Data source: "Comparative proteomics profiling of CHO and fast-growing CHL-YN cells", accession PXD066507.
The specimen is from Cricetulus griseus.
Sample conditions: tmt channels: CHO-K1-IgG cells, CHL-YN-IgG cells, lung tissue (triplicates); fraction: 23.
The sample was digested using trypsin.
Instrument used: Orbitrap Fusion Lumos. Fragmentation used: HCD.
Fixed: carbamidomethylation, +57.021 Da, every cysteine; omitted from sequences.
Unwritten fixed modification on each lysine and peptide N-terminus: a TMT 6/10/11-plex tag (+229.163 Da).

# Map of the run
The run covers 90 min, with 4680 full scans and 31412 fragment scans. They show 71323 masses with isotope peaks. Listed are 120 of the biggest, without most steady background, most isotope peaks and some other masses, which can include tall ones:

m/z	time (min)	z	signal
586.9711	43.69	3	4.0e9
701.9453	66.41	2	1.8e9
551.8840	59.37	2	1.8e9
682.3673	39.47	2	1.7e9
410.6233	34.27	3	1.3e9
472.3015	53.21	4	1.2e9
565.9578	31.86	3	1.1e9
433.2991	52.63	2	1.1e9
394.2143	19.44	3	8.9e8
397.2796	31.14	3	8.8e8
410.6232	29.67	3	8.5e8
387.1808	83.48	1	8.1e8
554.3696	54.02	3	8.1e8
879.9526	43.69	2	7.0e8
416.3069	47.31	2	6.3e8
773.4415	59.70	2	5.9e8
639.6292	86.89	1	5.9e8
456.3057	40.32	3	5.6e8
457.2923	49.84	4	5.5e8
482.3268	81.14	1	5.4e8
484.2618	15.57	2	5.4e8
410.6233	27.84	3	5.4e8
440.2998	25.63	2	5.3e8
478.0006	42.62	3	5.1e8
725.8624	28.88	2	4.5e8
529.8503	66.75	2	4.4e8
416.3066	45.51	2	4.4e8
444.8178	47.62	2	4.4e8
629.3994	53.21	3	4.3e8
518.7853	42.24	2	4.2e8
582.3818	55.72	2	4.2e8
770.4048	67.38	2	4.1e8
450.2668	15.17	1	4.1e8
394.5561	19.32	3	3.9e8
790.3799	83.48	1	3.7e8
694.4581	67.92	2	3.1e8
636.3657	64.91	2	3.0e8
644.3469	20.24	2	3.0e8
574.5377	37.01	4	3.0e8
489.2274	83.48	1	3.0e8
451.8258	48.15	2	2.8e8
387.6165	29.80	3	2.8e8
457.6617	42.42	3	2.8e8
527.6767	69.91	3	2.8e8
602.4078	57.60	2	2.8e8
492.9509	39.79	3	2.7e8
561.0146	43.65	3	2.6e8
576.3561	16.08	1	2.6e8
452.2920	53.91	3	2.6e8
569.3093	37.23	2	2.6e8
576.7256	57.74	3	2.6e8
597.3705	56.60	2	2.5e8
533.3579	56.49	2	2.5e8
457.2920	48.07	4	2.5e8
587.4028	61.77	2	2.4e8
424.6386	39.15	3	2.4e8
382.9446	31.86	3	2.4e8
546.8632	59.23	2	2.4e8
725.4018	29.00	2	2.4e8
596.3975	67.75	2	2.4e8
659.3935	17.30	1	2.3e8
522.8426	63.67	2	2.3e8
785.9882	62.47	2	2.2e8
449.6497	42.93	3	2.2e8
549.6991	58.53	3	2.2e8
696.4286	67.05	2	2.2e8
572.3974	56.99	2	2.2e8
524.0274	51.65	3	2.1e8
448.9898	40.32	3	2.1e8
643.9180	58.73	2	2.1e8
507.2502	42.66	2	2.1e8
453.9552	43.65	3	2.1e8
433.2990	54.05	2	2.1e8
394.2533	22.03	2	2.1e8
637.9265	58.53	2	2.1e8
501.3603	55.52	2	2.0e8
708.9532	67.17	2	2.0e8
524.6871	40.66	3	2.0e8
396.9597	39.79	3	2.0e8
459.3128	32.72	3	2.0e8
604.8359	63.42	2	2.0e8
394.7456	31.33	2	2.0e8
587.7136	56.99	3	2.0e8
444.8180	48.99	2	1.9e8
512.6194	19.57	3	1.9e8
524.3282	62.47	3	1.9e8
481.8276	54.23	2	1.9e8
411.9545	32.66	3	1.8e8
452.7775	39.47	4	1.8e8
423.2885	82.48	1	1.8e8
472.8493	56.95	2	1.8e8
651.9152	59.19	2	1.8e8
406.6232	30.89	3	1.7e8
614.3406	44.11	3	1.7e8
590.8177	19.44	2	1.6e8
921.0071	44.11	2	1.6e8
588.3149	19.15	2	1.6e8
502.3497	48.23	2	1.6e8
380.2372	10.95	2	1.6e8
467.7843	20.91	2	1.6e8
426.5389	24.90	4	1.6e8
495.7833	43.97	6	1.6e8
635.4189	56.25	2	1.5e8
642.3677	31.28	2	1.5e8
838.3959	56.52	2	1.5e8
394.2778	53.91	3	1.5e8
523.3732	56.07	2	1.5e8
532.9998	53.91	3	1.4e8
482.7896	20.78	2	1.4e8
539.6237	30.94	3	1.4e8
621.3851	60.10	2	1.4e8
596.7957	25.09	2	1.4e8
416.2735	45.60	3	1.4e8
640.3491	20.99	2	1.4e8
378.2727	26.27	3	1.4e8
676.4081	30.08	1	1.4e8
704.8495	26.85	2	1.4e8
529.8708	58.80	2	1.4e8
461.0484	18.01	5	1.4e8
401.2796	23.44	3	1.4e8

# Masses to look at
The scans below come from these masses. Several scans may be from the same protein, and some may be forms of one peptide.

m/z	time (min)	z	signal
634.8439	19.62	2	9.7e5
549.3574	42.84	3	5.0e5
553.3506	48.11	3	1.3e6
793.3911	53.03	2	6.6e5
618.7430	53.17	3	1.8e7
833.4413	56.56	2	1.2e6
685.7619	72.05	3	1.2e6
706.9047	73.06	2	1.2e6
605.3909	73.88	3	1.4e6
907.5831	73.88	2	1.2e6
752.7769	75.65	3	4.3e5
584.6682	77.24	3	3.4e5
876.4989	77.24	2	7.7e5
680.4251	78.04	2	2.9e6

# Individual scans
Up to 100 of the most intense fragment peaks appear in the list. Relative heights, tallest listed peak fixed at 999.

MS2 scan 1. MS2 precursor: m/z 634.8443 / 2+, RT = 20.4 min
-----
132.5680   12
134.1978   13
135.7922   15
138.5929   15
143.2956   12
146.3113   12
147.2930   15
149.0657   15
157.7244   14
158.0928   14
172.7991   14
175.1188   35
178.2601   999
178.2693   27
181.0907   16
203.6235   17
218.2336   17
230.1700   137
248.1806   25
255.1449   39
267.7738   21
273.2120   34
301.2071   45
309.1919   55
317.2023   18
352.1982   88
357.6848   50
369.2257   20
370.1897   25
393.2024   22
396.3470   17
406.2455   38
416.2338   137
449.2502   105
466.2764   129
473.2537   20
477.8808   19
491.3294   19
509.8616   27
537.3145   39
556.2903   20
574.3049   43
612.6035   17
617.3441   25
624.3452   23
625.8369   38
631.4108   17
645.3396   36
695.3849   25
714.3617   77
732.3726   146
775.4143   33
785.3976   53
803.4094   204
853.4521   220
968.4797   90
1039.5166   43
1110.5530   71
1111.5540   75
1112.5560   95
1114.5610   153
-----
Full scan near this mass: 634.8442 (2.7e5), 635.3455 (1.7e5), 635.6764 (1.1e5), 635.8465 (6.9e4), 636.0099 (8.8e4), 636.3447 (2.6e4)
Rank 1: ADGTASAPPPR
ID confidence: almost certain, 99%
Other contenders: -
Protein: E3 ubiquitin-protein ligase HUWE1 (Huwe1, A0A9J7GK51)
Labelled peaks:
- y1-NH3, 158.0928
- y1, 175.1188
- whole tag, 230.1700
- y2-NH3, 255.1449
- a1, 273.2120
- b1, 301.2071
- y3-NH3, 352.1982
- y3, 369.2257
- b2, 416.2338
- y4-NH3, 449.2502
- y4, 466.2764
- b3, 473.2537
- y5, 537.3145
- b4-H2O, 556.2903
- b4, 574.3049
- a5, 617.3441
- y6, 624.3452
- parent-H2O++, 625.8369
- b5, 645.3396
- y7, 695.3849
- b6-H2O, 714.3617
- b6, 732.3726
- a7, 775.4143
- b7-H2O, 785.3976
- b7, 803.4094
- y9, 853.4521
- y10, 968.4797

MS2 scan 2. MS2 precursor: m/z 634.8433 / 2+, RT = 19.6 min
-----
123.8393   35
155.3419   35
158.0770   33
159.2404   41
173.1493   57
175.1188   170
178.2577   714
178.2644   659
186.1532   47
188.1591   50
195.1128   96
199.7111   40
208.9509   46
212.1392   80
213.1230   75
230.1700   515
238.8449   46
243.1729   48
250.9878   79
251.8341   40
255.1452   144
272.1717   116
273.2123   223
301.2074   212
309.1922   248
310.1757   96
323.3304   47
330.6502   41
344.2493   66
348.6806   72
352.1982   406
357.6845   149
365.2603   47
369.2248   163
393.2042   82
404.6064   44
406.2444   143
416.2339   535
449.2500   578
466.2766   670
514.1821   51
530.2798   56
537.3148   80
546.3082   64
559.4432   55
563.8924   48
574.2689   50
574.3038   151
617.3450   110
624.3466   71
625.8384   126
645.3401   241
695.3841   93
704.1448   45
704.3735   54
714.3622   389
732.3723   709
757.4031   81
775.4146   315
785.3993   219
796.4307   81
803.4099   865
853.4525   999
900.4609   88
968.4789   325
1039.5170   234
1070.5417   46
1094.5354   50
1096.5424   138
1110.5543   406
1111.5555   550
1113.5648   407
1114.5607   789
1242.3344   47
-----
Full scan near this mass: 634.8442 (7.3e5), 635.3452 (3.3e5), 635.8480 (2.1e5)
The same precursor as scan 1. The peaks in common include scan 1's y1, y3, y4, y5, y6, y7, y9 and y10.
Rank 1: ADGTASAPPPR
ID confidence: almost certain, 99%
Other contenders: -
Protein: E3 ubiquitin-protein ligase HUWE1 (Huwe1, A0A9J7GK51)
Labelled peaks:
- y1, 175.1188
- internal-PP, 195.1128
- whole tag, 230.1700
- y2-NH3, 255.1452
- y2, 272.1717
- a1, 273.2123
- b1, 301.2074
- y3-NH3, 352.1982
- y3, 369.2248
- b2, 416.2339
- y4-NH3, 449.2500
- y4, 466.2766
- y5, 537.3148
- a4, 546.3082
- b4, 574.3038
- a5, 617.3450
- y6, 624.3466
- parent-H2O++, 625.8384
- b5, 645.3401
- y7, 695.3841
- a6, 704.3735
- b6-H2O, 714.3622
- b6, 732.3723
- a7, 775.4146
- b7-H2O, 785.3993
- y8, 796.4307
- b7, 803.4099
- y9, 853.4525
- b8, 900.4609
- y10, 968.4789

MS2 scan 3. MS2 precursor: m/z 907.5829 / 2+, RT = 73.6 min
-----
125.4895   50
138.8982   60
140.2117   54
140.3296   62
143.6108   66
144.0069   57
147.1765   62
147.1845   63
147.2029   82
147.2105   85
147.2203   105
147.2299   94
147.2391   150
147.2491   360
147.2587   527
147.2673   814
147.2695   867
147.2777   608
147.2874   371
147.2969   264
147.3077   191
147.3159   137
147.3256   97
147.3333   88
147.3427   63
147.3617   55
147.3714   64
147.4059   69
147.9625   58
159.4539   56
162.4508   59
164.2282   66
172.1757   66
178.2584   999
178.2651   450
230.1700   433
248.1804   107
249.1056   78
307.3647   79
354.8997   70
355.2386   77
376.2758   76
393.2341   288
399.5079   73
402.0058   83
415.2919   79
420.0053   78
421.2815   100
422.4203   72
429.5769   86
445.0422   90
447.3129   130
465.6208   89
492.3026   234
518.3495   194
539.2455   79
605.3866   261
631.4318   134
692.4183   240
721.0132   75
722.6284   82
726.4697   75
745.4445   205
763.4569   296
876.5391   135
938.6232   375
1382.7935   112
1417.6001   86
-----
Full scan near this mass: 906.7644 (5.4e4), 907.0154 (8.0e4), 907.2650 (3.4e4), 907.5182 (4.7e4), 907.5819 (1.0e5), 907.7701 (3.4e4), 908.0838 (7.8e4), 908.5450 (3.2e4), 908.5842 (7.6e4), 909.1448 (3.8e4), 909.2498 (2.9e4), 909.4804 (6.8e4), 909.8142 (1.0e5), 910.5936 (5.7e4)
Rank 1: YVISAIPPILAAK
ID confidence: almost certain, 99%
Other contenders: -
Protein: Amine oxidase (LOC100760815, A0A9J7GLQ8)
Labelled peaks:
- whole tag, 230.1700
- y1, 376.2758
- b1, 393.2341
- internal-IPPI, 421.2815
- y2, 447.3129
- b2, 492.3026
- y3, 518.3495
- b3, 605.3866
- y4, 631.4318
- b4, 692.4183
- b5-H2O, 745.4445
- b5, 763.4569
- b6, 876.5391
- y7, 938.6232

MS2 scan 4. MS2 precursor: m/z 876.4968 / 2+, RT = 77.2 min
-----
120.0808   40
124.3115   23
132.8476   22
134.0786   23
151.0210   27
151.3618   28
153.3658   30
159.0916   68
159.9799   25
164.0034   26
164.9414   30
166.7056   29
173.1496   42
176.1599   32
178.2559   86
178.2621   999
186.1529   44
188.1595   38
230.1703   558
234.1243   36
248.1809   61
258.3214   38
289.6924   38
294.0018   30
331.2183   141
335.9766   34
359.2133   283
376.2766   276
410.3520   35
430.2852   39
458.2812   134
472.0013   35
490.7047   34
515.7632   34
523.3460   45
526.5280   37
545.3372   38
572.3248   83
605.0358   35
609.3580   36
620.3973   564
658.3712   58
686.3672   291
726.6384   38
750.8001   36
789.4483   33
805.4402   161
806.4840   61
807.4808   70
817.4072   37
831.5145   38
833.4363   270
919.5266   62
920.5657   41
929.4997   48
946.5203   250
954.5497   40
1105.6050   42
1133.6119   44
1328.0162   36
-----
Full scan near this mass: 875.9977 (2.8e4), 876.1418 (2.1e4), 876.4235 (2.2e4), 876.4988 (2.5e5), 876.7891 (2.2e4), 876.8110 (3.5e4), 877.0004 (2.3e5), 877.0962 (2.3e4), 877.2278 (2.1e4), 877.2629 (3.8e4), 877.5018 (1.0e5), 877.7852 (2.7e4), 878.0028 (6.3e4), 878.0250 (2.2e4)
Rank 1: EVNNFLWPFK
ID confidence: almost certain, 99%
Other contenders: -
Protein: Large ribosomal subunit protein uL30 (Rpl7, A0A8C2QMC9)
Labelled peaks:
- imm. F, 120.0808
- imm. W, 159.0916
- whole tag, 230.1703
- a1, 331.2183
- b1, 359.2133
- y1, 376.2766
- a2, 430.2852
- b2, 458.2812
- y2, 523.3460
- b3, 572.3248
- y3, 620.3973
- a4, 658.3712
- b4, 686.3672
- y4-NH3, 789.4483
- a5, 805.4402
- y4, 806.4840
- b5, 833.4363
- b6-NH3, 929.4997
- b6, 946.5203

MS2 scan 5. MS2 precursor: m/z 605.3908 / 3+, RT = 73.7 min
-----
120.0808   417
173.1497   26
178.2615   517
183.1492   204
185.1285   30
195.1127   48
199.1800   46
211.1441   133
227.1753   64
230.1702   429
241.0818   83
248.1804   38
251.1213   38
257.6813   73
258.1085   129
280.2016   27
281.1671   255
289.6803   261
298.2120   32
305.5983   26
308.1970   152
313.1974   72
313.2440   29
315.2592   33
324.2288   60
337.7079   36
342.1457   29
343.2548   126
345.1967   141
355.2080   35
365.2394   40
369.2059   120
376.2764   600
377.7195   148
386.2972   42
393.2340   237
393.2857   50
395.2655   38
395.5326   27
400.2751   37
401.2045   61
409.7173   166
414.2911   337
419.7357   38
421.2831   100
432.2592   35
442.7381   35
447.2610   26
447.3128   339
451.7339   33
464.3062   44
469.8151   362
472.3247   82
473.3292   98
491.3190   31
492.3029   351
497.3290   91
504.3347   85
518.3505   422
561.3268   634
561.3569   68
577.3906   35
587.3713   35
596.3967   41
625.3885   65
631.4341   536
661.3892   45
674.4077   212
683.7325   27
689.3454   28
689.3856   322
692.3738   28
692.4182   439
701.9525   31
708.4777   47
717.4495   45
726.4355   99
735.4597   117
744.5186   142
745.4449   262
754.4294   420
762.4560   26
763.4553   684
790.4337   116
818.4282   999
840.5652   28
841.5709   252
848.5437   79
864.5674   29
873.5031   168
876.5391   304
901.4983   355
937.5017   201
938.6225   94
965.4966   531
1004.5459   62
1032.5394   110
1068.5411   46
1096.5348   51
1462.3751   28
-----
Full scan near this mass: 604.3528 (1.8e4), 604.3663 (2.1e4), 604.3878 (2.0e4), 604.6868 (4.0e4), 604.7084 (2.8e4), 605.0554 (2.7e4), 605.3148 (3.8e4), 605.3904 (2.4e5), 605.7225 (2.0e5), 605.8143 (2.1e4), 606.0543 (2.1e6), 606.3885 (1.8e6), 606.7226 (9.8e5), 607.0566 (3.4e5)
Same neutral mass as scan 3, at another charge and at about the same time. Shared peaks include that scan's b4, b5, b6, y1, y2, y3, y4 and y7.
Rank 1: YVISAIPPILAAK
ID confidence: almost certain, 99%
Other contenders: -
Protein: Amine oxidase (LOC100760815, A0A9J7GLQ8)
Labelled peaks:
- whole tag, 230.1702
- internal-ILA, 298.2120
- internal-IPP, 308.1970
- internal-PIL, 324.2288
- a1, 365.2394
- y1, 376.2764
- b1, 393.2340
- internal-PILA, 395.2655
- internal-IPPI, 421.2831
- y2, 447.3128
- a2, 464.3062
- y7++, 469.8151
- b2, 492.3029
- y3, 518.3505
- a3, 577.3906
- b3-H2O, 587.3713
- y4, 631.4341
- b4-H2O, 674.4077
- b4, 692.4182
- a5, 735.4597
- y5, 744.5186
- b5-H2O, 745.4449
- b5, 763.4553
- y6, 841.5709
- a6, 848.5437
- b6, 876.5391
- y7, 938.6225

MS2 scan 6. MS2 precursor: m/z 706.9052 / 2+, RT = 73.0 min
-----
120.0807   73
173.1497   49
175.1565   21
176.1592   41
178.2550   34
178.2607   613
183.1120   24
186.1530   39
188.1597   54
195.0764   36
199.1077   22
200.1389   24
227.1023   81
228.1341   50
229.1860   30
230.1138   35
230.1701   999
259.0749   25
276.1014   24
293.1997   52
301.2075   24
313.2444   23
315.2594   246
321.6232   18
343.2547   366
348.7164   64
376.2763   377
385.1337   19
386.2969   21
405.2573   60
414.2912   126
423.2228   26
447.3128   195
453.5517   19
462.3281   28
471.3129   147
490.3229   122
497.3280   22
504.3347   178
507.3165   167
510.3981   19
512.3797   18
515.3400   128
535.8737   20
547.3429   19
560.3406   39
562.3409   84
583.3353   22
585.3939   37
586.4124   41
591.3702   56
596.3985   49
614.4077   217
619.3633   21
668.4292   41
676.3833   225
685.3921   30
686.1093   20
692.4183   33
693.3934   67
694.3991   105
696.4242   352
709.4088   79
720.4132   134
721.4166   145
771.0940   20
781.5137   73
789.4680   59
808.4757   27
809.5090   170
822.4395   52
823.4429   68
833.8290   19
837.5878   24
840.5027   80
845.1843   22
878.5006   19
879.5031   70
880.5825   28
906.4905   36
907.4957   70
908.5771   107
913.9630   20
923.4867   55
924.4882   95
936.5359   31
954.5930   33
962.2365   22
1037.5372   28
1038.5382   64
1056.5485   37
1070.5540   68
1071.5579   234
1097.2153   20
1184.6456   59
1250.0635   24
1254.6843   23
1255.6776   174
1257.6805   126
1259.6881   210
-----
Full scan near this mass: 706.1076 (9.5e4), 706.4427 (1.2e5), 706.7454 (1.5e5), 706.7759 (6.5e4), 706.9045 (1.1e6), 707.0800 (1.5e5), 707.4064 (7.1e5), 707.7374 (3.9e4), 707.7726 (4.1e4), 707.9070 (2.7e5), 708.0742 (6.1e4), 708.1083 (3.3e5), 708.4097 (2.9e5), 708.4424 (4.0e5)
Rank 1: IFTEWMK
ID confidence: almost certain, 99%
Other contenders: -
Protein: Propionate--CoA ligase (Acss2, A0A9J7G9H9)
Labelled peaks:
- imm. F, 120.0807
- whole tag, 230.1701
- a1, 315.2594
- b1, 343.2547
- y1, 376.2763
- a2, 462.3281
- b2, 490.3229
- y2, 507.3165
- b3, 591.3702
- a4, 692.4183
- y3, 693.3934
- b4, 720.4132
- y4, 822.4395
- a5, 878.5006
- b5, 906.4905
- y5, 923.4867
- b6, 1037.5372
- y6, 1070.5540
Probable co-eluting peptide: ALTVPELTQQVFDAK/3 at m/z 706.74, with b2 414.2912, y2 447.3128, b3 515.3400, y3 562.3409, b4 614.4077, y4 709.4088, y5 808.4757, b6 840.5027, y6 936.5359

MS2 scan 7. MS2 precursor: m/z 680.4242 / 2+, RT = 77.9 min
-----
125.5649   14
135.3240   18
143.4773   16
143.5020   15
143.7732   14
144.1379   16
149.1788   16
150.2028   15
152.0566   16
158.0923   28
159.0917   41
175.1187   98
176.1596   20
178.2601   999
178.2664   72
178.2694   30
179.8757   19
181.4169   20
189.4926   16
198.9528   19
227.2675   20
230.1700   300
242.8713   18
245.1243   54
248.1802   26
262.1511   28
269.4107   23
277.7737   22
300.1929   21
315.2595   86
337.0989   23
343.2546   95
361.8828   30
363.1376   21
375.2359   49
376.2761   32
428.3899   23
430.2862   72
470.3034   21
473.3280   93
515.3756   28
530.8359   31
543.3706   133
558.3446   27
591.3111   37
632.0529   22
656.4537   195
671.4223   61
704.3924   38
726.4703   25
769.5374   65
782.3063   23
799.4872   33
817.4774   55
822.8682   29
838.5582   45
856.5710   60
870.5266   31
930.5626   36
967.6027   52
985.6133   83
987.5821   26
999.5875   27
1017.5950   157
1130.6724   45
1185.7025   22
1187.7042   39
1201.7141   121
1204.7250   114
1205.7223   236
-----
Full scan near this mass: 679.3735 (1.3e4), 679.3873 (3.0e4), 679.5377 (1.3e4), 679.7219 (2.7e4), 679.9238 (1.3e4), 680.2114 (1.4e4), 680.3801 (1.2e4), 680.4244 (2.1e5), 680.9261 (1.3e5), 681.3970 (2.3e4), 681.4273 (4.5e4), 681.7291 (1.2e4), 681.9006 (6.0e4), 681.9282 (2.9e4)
Rank 1: LSLLLSEISR
ID confidence: almost certain, 99%
Other contenders: -
Protein: Pachytene checkpoint protein 2 homolog (Trip13, A0A8C2LH85)
Labelled peaks:
- y1-NH3, 158.0923
- y1, 175.1187
- whole tag, 230.1700
- y2-NH3, 245.1243
- y2, 262.1511
- a1, 315.2595
- b1, 343.2546
- y3, 375.2359
- b2, 430.2862
- a3, 515.3756
- b3, 543.3706
- y5, 591.3111
- b4, 656.4537
- parent-H2O++, 671.4223
- y6, 704.3924
- b5, 769.5374
- y7, 817.4774
- b6-H2O, 838.5582
- b6, 856.5710
- y8, 930.5626
- b7-H2O, 967.6027
- b7, 985.6133
- y9-H2O, 999.5875
- y9, 1017.5950

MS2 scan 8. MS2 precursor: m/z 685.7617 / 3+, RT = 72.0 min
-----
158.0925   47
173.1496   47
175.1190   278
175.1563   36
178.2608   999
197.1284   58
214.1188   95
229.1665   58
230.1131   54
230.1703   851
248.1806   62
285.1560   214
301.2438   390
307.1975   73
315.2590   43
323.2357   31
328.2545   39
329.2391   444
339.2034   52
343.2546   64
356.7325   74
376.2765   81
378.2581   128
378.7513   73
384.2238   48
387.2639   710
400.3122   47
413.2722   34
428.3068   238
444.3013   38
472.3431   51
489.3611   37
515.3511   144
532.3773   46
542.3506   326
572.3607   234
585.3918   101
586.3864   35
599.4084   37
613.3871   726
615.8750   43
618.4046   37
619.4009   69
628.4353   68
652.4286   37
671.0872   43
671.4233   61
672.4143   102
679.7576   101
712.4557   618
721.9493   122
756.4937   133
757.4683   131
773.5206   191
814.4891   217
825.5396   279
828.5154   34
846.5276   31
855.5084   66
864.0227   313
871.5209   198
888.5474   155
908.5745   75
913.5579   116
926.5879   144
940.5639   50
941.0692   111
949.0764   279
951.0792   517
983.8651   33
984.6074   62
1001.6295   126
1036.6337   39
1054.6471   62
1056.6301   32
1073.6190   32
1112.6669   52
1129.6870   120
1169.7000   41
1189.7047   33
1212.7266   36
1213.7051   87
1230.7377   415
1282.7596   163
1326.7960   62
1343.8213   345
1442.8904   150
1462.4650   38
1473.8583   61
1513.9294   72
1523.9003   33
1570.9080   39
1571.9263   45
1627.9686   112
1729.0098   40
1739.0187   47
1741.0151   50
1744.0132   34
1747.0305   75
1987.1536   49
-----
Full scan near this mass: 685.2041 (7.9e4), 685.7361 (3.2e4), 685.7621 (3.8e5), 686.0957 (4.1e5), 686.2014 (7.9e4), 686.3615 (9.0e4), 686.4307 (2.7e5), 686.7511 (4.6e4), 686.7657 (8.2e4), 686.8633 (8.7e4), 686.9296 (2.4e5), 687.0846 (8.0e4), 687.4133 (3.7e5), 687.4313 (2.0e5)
Rank 1: VVNAVLTQIDQIKR
ID confidence: almost certain, 99%
Other contenders: -
Protein: Pachytene checkpoint protein 2 homolog (Trip13, A0A8C2LH85)
Labelled peaks:
- y1-NH3, 158.0925
- y1, 175.1190
- internal-VN, 214.1188
- internal-TQ, 230.1131
- whole tag, 230.1703
- internal-VNA, 285.1560
- a1, 301.2438
- y3++, 323.2357
- b1, 329.2391
- y4-NH3++, 378.7513
- internal-VNAV, 384.2238
- y4++, 387.2639
- a2, 400.3122
- b2, 428.3068
- y2-NH3, 515.3511
- y2, 532.3773
- b3, 542.3506
- a4, 585.3918
- internal-QIK, 599.4084
- b4, 613.3871
- y8++, 615.8750
- y3-NH3, 628.4353
- y9++, 672.4143
- parent-H2O+++, 679.7576
- b5, 712.4557
- y10++, 721.9493
- y4-NH3, 756.4937
- y11++, 757.4683
- y4, 773.5206
- y12++, 814.4891
- b6, 825.5396
- y13-NH3++, 855.5084
- y13++, 864.0227
- y5-NH3, 871.5209
- y5, 888.5474
- b7-H2O, 908.5745
- b7, 926.5879
- y6-NH3, 984.6074
- y6, 1001.6295
- b8-H2O, 1036.6337
- b8, 1054.6471
- y7-NH3, 1112.6669
- y7, 1129.6870
- y8-H2O, 1212.7266
- y8-NH3, 1213.7051
- y8, 1230.7377
- b10, 1282.7596
- y9-NH3, 1326.7960
- y9, 1343.8213
- y10, 1442.8904
- y11, 1513.9294
- b12, 1523.9003
- y12, 1627.9686

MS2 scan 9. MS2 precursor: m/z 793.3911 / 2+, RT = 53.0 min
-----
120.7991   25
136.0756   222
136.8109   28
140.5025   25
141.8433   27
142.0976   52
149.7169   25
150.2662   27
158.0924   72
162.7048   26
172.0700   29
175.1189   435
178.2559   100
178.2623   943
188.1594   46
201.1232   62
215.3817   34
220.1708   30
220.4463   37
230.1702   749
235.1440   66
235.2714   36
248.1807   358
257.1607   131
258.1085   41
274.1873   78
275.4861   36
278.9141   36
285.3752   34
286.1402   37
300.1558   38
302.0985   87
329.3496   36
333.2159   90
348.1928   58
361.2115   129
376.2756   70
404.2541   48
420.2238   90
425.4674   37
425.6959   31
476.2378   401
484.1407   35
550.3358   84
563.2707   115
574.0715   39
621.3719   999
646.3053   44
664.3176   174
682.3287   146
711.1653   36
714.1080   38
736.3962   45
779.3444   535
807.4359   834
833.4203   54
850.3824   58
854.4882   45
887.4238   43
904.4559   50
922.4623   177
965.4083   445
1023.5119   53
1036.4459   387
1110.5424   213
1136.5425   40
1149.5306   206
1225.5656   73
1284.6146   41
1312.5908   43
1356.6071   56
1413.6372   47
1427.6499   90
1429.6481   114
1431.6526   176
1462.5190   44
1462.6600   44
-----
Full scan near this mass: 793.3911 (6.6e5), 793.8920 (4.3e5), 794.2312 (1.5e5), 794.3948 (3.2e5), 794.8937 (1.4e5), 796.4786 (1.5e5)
Rank 1: MDSTN(+0.98)ADALYVR
ID confidence: almost certain, 99%
Other contenders: -
Protein: DnaJ homolog subfamily C member 7 (Dnajc7, A0A8C2MY28)
Labelled peaks:
- imm. Y, 136.0756
- y1-NH3, 158.0924
- y1, 175.1189
- whole tag, 230.1702
- y2-NH3, 257.1607
- internal-ADA, 258.1085
- y2, 274.1873
- internal-DAL, 300.1558
- internal-N(+0.98)AD, 302.0985
- a1, 333.2159
- internal-ALY, 348.1928
- b1, 361.2115
- y3-NH3, 420.2238
- b2, 476.2378
- y4, 550.3358
- b3, 563.2707
- y5, 621.3719
- b4-H2O, 646.3053
- b4, 664.3176
- y6, 736.3962
- b5, 779.3444
- y7, 807.4359
- b6, 850.3824
- y8-H2O, 904.4559
- y8, 922.4623
- b7, 965.4083
- y9, 1023.5119
- b8, 1036.4459
- y10, 1110.5424
- b9, 1149.5306
- y11, 1225.5656
- b10, 1312.5908

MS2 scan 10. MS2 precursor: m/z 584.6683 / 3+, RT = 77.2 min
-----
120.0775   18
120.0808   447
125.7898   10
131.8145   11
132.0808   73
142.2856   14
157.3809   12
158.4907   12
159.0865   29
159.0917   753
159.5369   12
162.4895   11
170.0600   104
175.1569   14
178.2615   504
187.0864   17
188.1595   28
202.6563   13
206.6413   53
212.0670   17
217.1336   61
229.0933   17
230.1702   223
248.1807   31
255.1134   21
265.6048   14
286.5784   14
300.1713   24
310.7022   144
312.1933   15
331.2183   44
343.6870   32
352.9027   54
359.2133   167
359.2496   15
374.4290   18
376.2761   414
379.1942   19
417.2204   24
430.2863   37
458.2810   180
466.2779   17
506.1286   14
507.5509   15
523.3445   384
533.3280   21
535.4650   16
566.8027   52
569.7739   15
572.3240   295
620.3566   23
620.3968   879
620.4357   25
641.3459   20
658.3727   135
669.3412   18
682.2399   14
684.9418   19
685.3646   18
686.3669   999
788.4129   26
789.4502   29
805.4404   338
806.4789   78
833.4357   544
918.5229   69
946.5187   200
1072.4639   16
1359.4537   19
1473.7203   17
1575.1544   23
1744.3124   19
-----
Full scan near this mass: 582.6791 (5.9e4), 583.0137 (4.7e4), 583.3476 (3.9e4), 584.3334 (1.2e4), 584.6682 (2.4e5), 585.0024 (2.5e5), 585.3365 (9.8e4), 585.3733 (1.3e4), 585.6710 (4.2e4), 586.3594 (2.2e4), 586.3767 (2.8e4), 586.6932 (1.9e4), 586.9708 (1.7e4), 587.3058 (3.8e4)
The same neutral mass as scan 4, in a different charge state and at about the same time. Recurring here: that scan's b3, b4, b5, b6, y1, y2, y3 and y4.
Rank 1: EVNNFLWPFK
ID confidence: almost certain, 99%
Other contenders: -
Protein: Large ribosomal subunit protein uL30 (Rpl7, A0A8C2QMC9)
Labelled peaks:
- imm. F, 120.0808
- imm. W, 159.0917
- internal-NN, 229.0933
- whole tag, 230.1702
- internal-LW, 300.1713
- y3++, 310.7022
- a1, 331.2183
- b1, 359.2133
- y1-NH3, 359.2496
- y1, 376.2761
- a2, 430.2863
- b2, 458.2810
- y2, 523.3445
- b3, 572.3240
- y3, 620.3968
- a4, 658.3727
- b4-NH3, 669.3412
- b4, 686.3669
- y4-NH3, 789.4502
- a5, 805.4404
- y4, 806.4789
- b5, 833.4357
- a6, 918.5229
- b6, 946.5187

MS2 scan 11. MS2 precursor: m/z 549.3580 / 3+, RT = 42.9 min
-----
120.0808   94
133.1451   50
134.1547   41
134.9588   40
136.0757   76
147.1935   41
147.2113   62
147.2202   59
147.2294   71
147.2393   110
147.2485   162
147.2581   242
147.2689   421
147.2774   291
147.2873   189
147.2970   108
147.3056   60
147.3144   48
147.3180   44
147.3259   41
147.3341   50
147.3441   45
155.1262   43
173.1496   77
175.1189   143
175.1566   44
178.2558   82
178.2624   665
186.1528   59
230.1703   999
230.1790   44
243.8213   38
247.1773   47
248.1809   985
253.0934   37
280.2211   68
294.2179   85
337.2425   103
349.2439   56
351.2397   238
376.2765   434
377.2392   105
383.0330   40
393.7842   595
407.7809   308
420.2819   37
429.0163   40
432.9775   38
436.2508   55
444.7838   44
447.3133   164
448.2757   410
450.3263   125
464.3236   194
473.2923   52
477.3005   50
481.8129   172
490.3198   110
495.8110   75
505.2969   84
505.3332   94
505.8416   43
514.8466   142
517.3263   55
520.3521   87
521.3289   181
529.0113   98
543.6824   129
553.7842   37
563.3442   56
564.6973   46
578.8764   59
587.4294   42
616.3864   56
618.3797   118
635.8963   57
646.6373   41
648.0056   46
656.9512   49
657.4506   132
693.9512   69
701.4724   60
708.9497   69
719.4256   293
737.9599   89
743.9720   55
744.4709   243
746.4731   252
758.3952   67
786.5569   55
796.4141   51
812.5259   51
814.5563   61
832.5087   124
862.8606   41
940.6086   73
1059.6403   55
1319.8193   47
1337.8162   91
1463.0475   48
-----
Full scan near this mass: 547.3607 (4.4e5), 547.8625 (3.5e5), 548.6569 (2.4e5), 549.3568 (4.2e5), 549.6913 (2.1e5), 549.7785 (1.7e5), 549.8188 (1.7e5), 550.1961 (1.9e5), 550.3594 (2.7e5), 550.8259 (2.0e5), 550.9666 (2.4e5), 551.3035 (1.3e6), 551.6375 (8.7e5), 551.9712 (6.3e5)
Rank 1: KNILTQNK
ID confidence: almost certain, 99%
Other contenders: -
Protein: Kinetochore scaffold 1 (Knl1, A0A8C2M8H7)
Labelled peaks:
- whole tag, 230.1703
- b1++, 294.2179
- b2++, 351.2397
- y1, 376.2765
- b3++, 407.7809
- b4++, 464.3236
- y2, 490.3198
- b5-H2O++, 505.8416
- b5++, 514.8466
- parent-NH3+++, 543.6824
- b6++, 578.8764
- b1, 587.4294
- y3, 618.3797
- b7++, 635.8963
- b2, 701.4724
- y4, 719.4256
- a3, 786.5569
- b3, 814.5563
- y5, 832.5087
- y7, 1059.6403

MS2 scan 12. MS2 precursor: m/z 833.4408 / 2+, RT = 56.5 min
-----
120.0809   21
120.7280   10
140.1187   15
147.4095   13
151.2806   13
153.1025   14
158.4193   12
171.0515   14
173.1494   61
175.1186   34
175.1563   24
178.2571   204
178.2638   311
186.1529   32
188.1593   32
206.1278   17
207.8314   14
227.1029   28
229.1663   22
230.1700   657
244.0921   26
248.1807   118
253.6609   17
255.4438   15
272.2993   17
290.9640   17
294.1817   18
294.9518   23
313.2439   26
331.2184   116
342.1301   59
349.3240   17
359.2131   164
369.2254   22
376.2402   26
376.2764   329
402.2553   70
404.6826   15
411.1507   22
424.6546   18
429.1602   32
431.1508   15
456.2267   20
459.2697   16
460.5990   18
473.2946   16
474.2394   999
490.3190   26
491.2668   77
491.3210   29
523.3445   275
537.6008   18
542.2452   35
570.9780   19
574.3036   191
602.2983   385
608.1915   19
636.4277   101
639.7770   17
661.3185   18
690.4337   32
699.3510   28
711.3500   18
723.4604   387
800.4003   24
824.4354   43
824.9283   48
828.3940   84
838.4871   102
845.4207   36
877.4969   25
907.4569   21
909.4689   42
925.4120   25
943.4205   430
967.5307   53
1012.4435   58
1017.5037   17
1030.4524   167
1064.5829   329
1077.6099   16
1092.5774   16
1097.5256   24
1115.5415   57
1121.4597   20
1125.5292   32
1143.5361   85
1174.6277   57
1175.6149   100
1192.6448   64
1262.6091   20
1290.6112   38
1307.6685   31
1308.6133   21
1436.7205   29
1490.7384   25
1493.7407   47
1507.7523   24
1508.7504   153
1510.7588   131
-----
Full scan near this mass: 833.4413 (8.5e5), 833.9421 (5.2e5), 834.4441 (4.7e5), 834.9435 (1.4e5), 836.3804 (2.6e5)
Rank 1: EDQPEDSLFK
ID confidence: almost certain, 99%
Other contenders: -
Protein: Dehydrogenase/reductase 1 (Dhrs1, G3HDD0)
Labelled peaks:
- imm. F, 120.0809
- internal-PE, 227.1029
- whole tag, 230.1700
- internal-DQ, 244.0921
- a1, 331.2184
- internal-PED, 342.1301
- b1, 359.2131
- y1, 376.2764
- internal-PEDS, 429.1602
- b2-H2O, 456.2267
- b2, 474.2394
- y2, 523.3445
- internal-PEDSL, 542.2452
- a3, 574.3036
- b3, 602.2983
- y3, 636.4277
- b4, 699.3510
- y4, 723.4604
- a5, 800.4003
- parent-H2O++, 824.4354
- parent-NH3++, 824.9283
- b5, 828.3940
- y5, 838.4871
- b6-H2O, 925.4120
- b6, 943.4205
- y6, 967.5307
- b7-H2O, 1012.4435
- b7, 1030.4524
- y7, 1064.5829
- a8, 1115.5415
- b8-H2O, 1125.5292
- b8, 1143.5361
- y8-H2O, 1174.6277
- y8-NH3, 1175.6149
- y8, 1192.6448
- a9, 1262.6091
- b9, 1290.6112
- y9, 1307.6685

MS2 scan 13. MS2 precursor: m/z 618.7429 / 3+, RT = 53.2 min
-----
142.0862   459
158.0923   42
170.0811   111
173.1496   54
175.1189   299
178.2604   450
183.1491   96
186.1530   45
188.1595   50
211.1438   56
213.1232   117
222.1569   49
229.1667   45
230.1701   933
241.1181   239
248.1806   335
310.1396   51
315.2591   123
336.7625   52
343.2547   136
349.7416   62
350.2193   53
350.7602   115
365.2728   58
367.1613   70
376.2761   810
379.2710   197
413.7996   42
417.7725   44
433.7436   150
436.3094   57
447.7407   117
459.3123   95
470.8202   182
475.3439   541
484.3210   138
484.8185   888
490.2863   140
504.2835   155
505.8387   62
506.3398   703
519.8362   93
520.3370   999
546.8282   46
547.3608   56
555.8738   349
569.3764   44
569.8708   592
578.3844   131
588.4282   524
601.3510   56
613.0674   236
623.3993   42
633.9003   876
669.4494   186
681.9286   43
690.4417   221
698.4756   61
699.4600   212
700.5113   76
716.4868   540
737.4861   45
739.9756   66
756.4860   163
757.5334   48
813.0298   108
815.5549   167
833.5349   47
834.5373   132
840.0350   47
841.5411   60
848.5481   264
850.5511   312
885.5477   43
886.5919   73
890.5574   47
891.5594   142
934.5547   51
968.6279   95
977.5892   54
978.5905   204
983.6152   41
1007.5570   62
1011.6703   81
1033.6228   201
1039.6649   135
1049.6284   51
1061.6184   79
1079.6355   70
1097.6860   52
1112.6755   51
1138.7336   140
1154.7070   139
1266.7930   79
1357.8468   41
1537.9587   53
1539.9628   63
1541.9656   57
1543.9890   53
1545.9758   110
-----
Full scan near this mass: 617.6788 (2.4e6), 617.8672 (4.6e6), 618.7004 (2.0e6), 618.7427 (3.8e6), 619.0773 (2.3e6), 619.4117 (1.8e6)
Rank 1: IKGPNAVQLVK
ID confidence: almost certain, 99%
Other contenders: -
Protein: E3 ubiquitin-protein ligase HUWE1 (Huwe1, A0A9J7GK51)
Labelled peaks:
- whole tag, 230.1701
- a1, 315.2591
- b1, 343.2547
- b2++, 350.7602
- y1, 376.2761
- b3++, 379.2710
- y2, 475.3439
- b5++, 484.8185
- b6++, 520.3370
- b7++, 569.8708
- y3, 588.4282
- parent-NH3+++, 613.0674
- b8++, 633.9003
- b9-NH3++, 681.9286
- b9++, 690.4417
- y4-H2O, 698.4756
- y4-NH3, 699.4600
- b2, 700.5113
- y4, 716.4868
- b10++, 739.9756
- y10++, 756.4860
- b3, 757.5334
- y5, 815.5549
- y6, 886.5919
- b5, 968.6279
- y7-NH3, 983.6152
- a6, 1011.6703
- b6, 1039.6649
- y8, 1097.6860
- b7, 1138.7336
- y9, 1154.7070
- b8, 1266.7930

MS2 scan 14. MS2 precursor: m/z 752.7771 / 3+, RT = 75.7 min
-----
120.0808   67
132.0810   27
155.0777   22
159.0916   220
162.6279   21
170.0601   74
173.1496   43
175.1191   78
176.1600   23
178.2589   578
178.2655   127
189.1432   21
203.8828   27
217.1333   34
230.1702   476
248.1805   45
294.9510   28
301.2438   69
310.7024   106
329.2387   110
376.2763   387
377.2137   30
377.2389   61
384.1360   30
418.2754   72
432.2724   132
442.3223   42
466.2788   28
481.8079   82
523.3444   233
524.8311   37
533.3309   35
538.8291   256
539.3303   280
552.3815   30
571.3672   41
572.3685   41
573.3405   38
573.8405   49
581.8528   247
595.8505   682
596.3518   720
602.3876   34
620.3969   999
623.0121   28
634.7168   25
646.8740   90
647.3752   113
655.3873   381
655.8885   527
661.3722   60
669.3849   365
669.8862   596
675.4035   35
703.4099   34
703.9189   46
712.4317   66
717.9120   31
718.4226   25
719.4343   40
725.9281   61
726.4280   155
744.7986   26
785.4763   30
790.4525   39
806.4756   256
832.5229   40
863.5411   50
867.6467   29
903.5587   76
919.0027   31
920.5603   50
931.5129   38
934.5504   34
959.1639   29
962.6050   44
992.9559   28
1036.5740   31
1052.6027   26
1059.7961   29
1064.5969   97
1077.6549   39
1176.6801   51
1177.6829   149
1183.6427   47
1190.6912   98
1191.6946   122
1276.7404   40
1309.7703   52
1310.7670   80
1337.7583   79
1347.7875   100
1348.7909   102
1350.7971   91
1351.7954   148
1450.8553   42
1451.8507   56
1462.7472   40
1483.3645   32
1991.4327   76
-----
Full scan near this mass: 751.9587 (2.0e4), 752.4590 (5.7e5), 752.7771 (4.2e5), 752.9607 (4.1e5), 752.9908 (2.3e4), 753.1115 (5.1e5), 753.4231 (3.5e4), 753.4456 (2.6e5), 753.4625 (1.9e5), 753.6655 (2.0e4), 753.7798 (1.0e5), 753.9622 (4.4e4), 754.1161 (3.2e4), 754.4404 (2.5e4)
Compared with scan 10, the neutral mass is about 504.33 Da heavier. Shared peaks include that scan's y1, y2, y3, y3++ and y4. Shifted by that mass: scan 10's b1 to 863.5411 (b3 here), b2 to 962.6050 (b4 here), b4 to 1190.6912 (b6 here), b5 to 1337.7583 (b7 here), b6 to 1450.8553 (b8 here).
Rank 1: FKEVNNFLWPFK
ID confidence: almost certain, 99%
Other contenders: -
Protein: Large ribosomal subunit protein uL30 (Rpl7, A0A8C2QMC9)
Labelled peaks:
- imm. F, 120.0808
- imm. W, 159.0916
- whole tag, 230.1702
- y3++, 310.7024
- y1, 376.2763
- b1, 377.2389
- b3++, 432.2724
- b4++, 481.8079
- y2, 523.3444
- b5++, 538.8291
- b5++ M+1, 539.3303
- b6++, 595.8505
- b6++ M+1, 596.3518
- y3-H2O, 602.3876
- y3, 620.3969
- b7++, 669.3849
- b7++ M+1, 669.8862
- b8++, 725.9281
- y4, 806.4756
- b3, 863.5411
- b4, 962.6050
- b6, 1190.6912
- b6 M+1, 1191.6946
- a7, 1309.7703
- a7 M+1, 1310.7670
- b7, 1337.7583
- b8, 1450.8553
- b8 M+1, 1451.8507

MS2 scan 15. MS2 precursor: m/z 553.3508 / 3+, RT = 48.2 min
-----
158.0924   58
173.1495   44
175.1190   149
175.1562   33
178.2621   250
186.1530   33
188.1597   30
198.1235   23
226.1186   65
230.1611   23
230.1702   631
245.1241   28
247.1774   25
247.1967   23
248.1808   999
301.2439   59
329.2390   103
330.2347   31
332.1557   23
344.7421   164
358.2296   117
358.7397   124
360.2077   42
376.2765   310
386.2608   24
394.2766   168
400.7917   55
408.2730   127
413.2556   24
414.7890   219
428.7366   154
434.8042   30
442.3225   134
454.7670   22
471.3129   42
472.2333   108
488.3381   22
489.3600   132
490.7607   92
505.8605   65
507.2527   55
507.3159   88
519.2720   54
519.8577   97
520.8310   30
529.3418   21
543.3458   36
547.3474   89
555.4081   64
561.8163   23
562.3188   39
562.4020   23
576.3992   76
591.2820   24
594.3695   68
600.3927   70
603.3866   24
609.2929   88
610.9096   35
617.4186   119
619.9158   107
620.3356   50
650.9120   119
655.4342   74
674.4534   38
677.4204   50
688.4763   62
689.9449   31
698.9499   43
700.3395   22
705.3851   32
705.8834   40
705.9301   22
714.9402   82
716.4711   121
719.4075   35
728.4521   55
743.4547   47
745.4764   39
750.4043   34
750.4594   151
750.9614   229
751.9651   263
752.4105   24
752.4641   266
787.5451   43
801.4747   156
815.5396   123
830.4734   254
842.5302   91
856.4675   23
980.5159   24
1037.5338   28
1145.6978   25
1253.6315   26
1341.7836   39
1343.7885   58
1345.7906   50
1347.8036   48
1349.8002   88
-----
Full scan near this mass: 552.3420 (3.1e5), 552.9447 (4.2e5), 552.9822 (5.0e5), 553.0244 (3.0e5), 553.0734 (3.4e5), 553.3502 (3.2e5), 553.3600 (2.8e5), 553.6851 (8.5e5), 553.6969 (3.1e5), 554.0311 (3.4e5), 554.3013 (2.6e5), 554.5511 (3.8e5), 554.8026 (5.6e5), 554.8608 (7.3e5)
Rank 1: QIKPLLSASSR
ID confidence: almost certain, 99%
Other contenders: -
Protein: E3 ubiquitin-protein ligase HUWE1 (Huwe1, A0A9J7GK51)
Labelled peaks:
- y1-NH3, 158.0924
- y1, 175.1190
- whole tag, 230.1702
- y2-NH3, 245.1241
- a1, 330.2347
- y3-NH3, 332.1557
- b1, 358.2296
- b3++, 414.7890
- b2, 471.3129
- y5, 507.2527
- b5++, 519.8577
- parent-H2O+++, 547.3474
- b6++, 576.3992
- y9++, 594.3695
- b7-H2O++, 610.9096
- b7++, 619.9158
- y6, 620.3356
- y10++, 650.9120
- b8++, 655.4342
- b9-H2O++, 689.9449
- b9++, 698.9499
- y8, 830.4734

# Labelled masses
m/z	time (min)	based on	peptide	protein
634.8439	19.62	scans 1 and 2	ADGTASAPPPR	Huwe1
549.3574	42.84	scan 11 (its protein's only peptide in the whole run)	KNILTQNK	Knl1 (rests on one peptide)
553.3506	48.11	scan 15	QIKPLLSASSR	Huwe1
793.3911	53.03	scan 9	MDSTN(+0.98)ADALYVR	Dnajc7
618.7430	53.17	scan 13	IKGPNAVQLVK	Huwe1
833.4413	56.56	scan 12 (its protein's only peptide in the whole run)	EDQPEDSLFK	Dhrs1 (rests on one peptide)
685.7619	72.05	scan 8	VVNAVLTQIDQIKR	Trip13
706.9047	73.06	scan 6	IFTEWMK	Acss2
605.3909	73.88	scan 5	YVISAIPPILAAK	Amine oxidase (A0A9J7GLQ8)
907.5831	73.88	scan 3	YVISAIPPILAAK	Amine oxidase (A0A9J7GLQ8)
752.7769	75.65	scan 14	FKEVNNFLWPFK	Rpl7
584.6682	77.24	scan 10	EVNNFLWPFK	Rpl7
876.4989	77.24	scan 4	EVNNFLWPFK	Rpl7
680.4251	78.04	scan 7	LSLLLSEISR	Trip13

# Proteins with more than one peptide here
- Scans 1, 2, 13 and 15: 3 peptides of E3 ubiquitin-protein ligase HUWE1 (Huwe1, A0A9J7GK51). These scans cover residues 777-787, 1116-1126 and 1984-1994 of its 4447 residues.
- Scans 4, 10 and 14: 2 peptides of Large ribosomal subunit protein uL30 (Rpl7, A0A8C2QMC9). These scans cover residues 201-212 of its 248 residues.
- Scans 7 and 8: 2 peptides of Pachytene checkpoint protein 2 homolog (Trip13, A0A8C2LH85). These scans cover residues 276-289 and 369-378 of its 432 residues.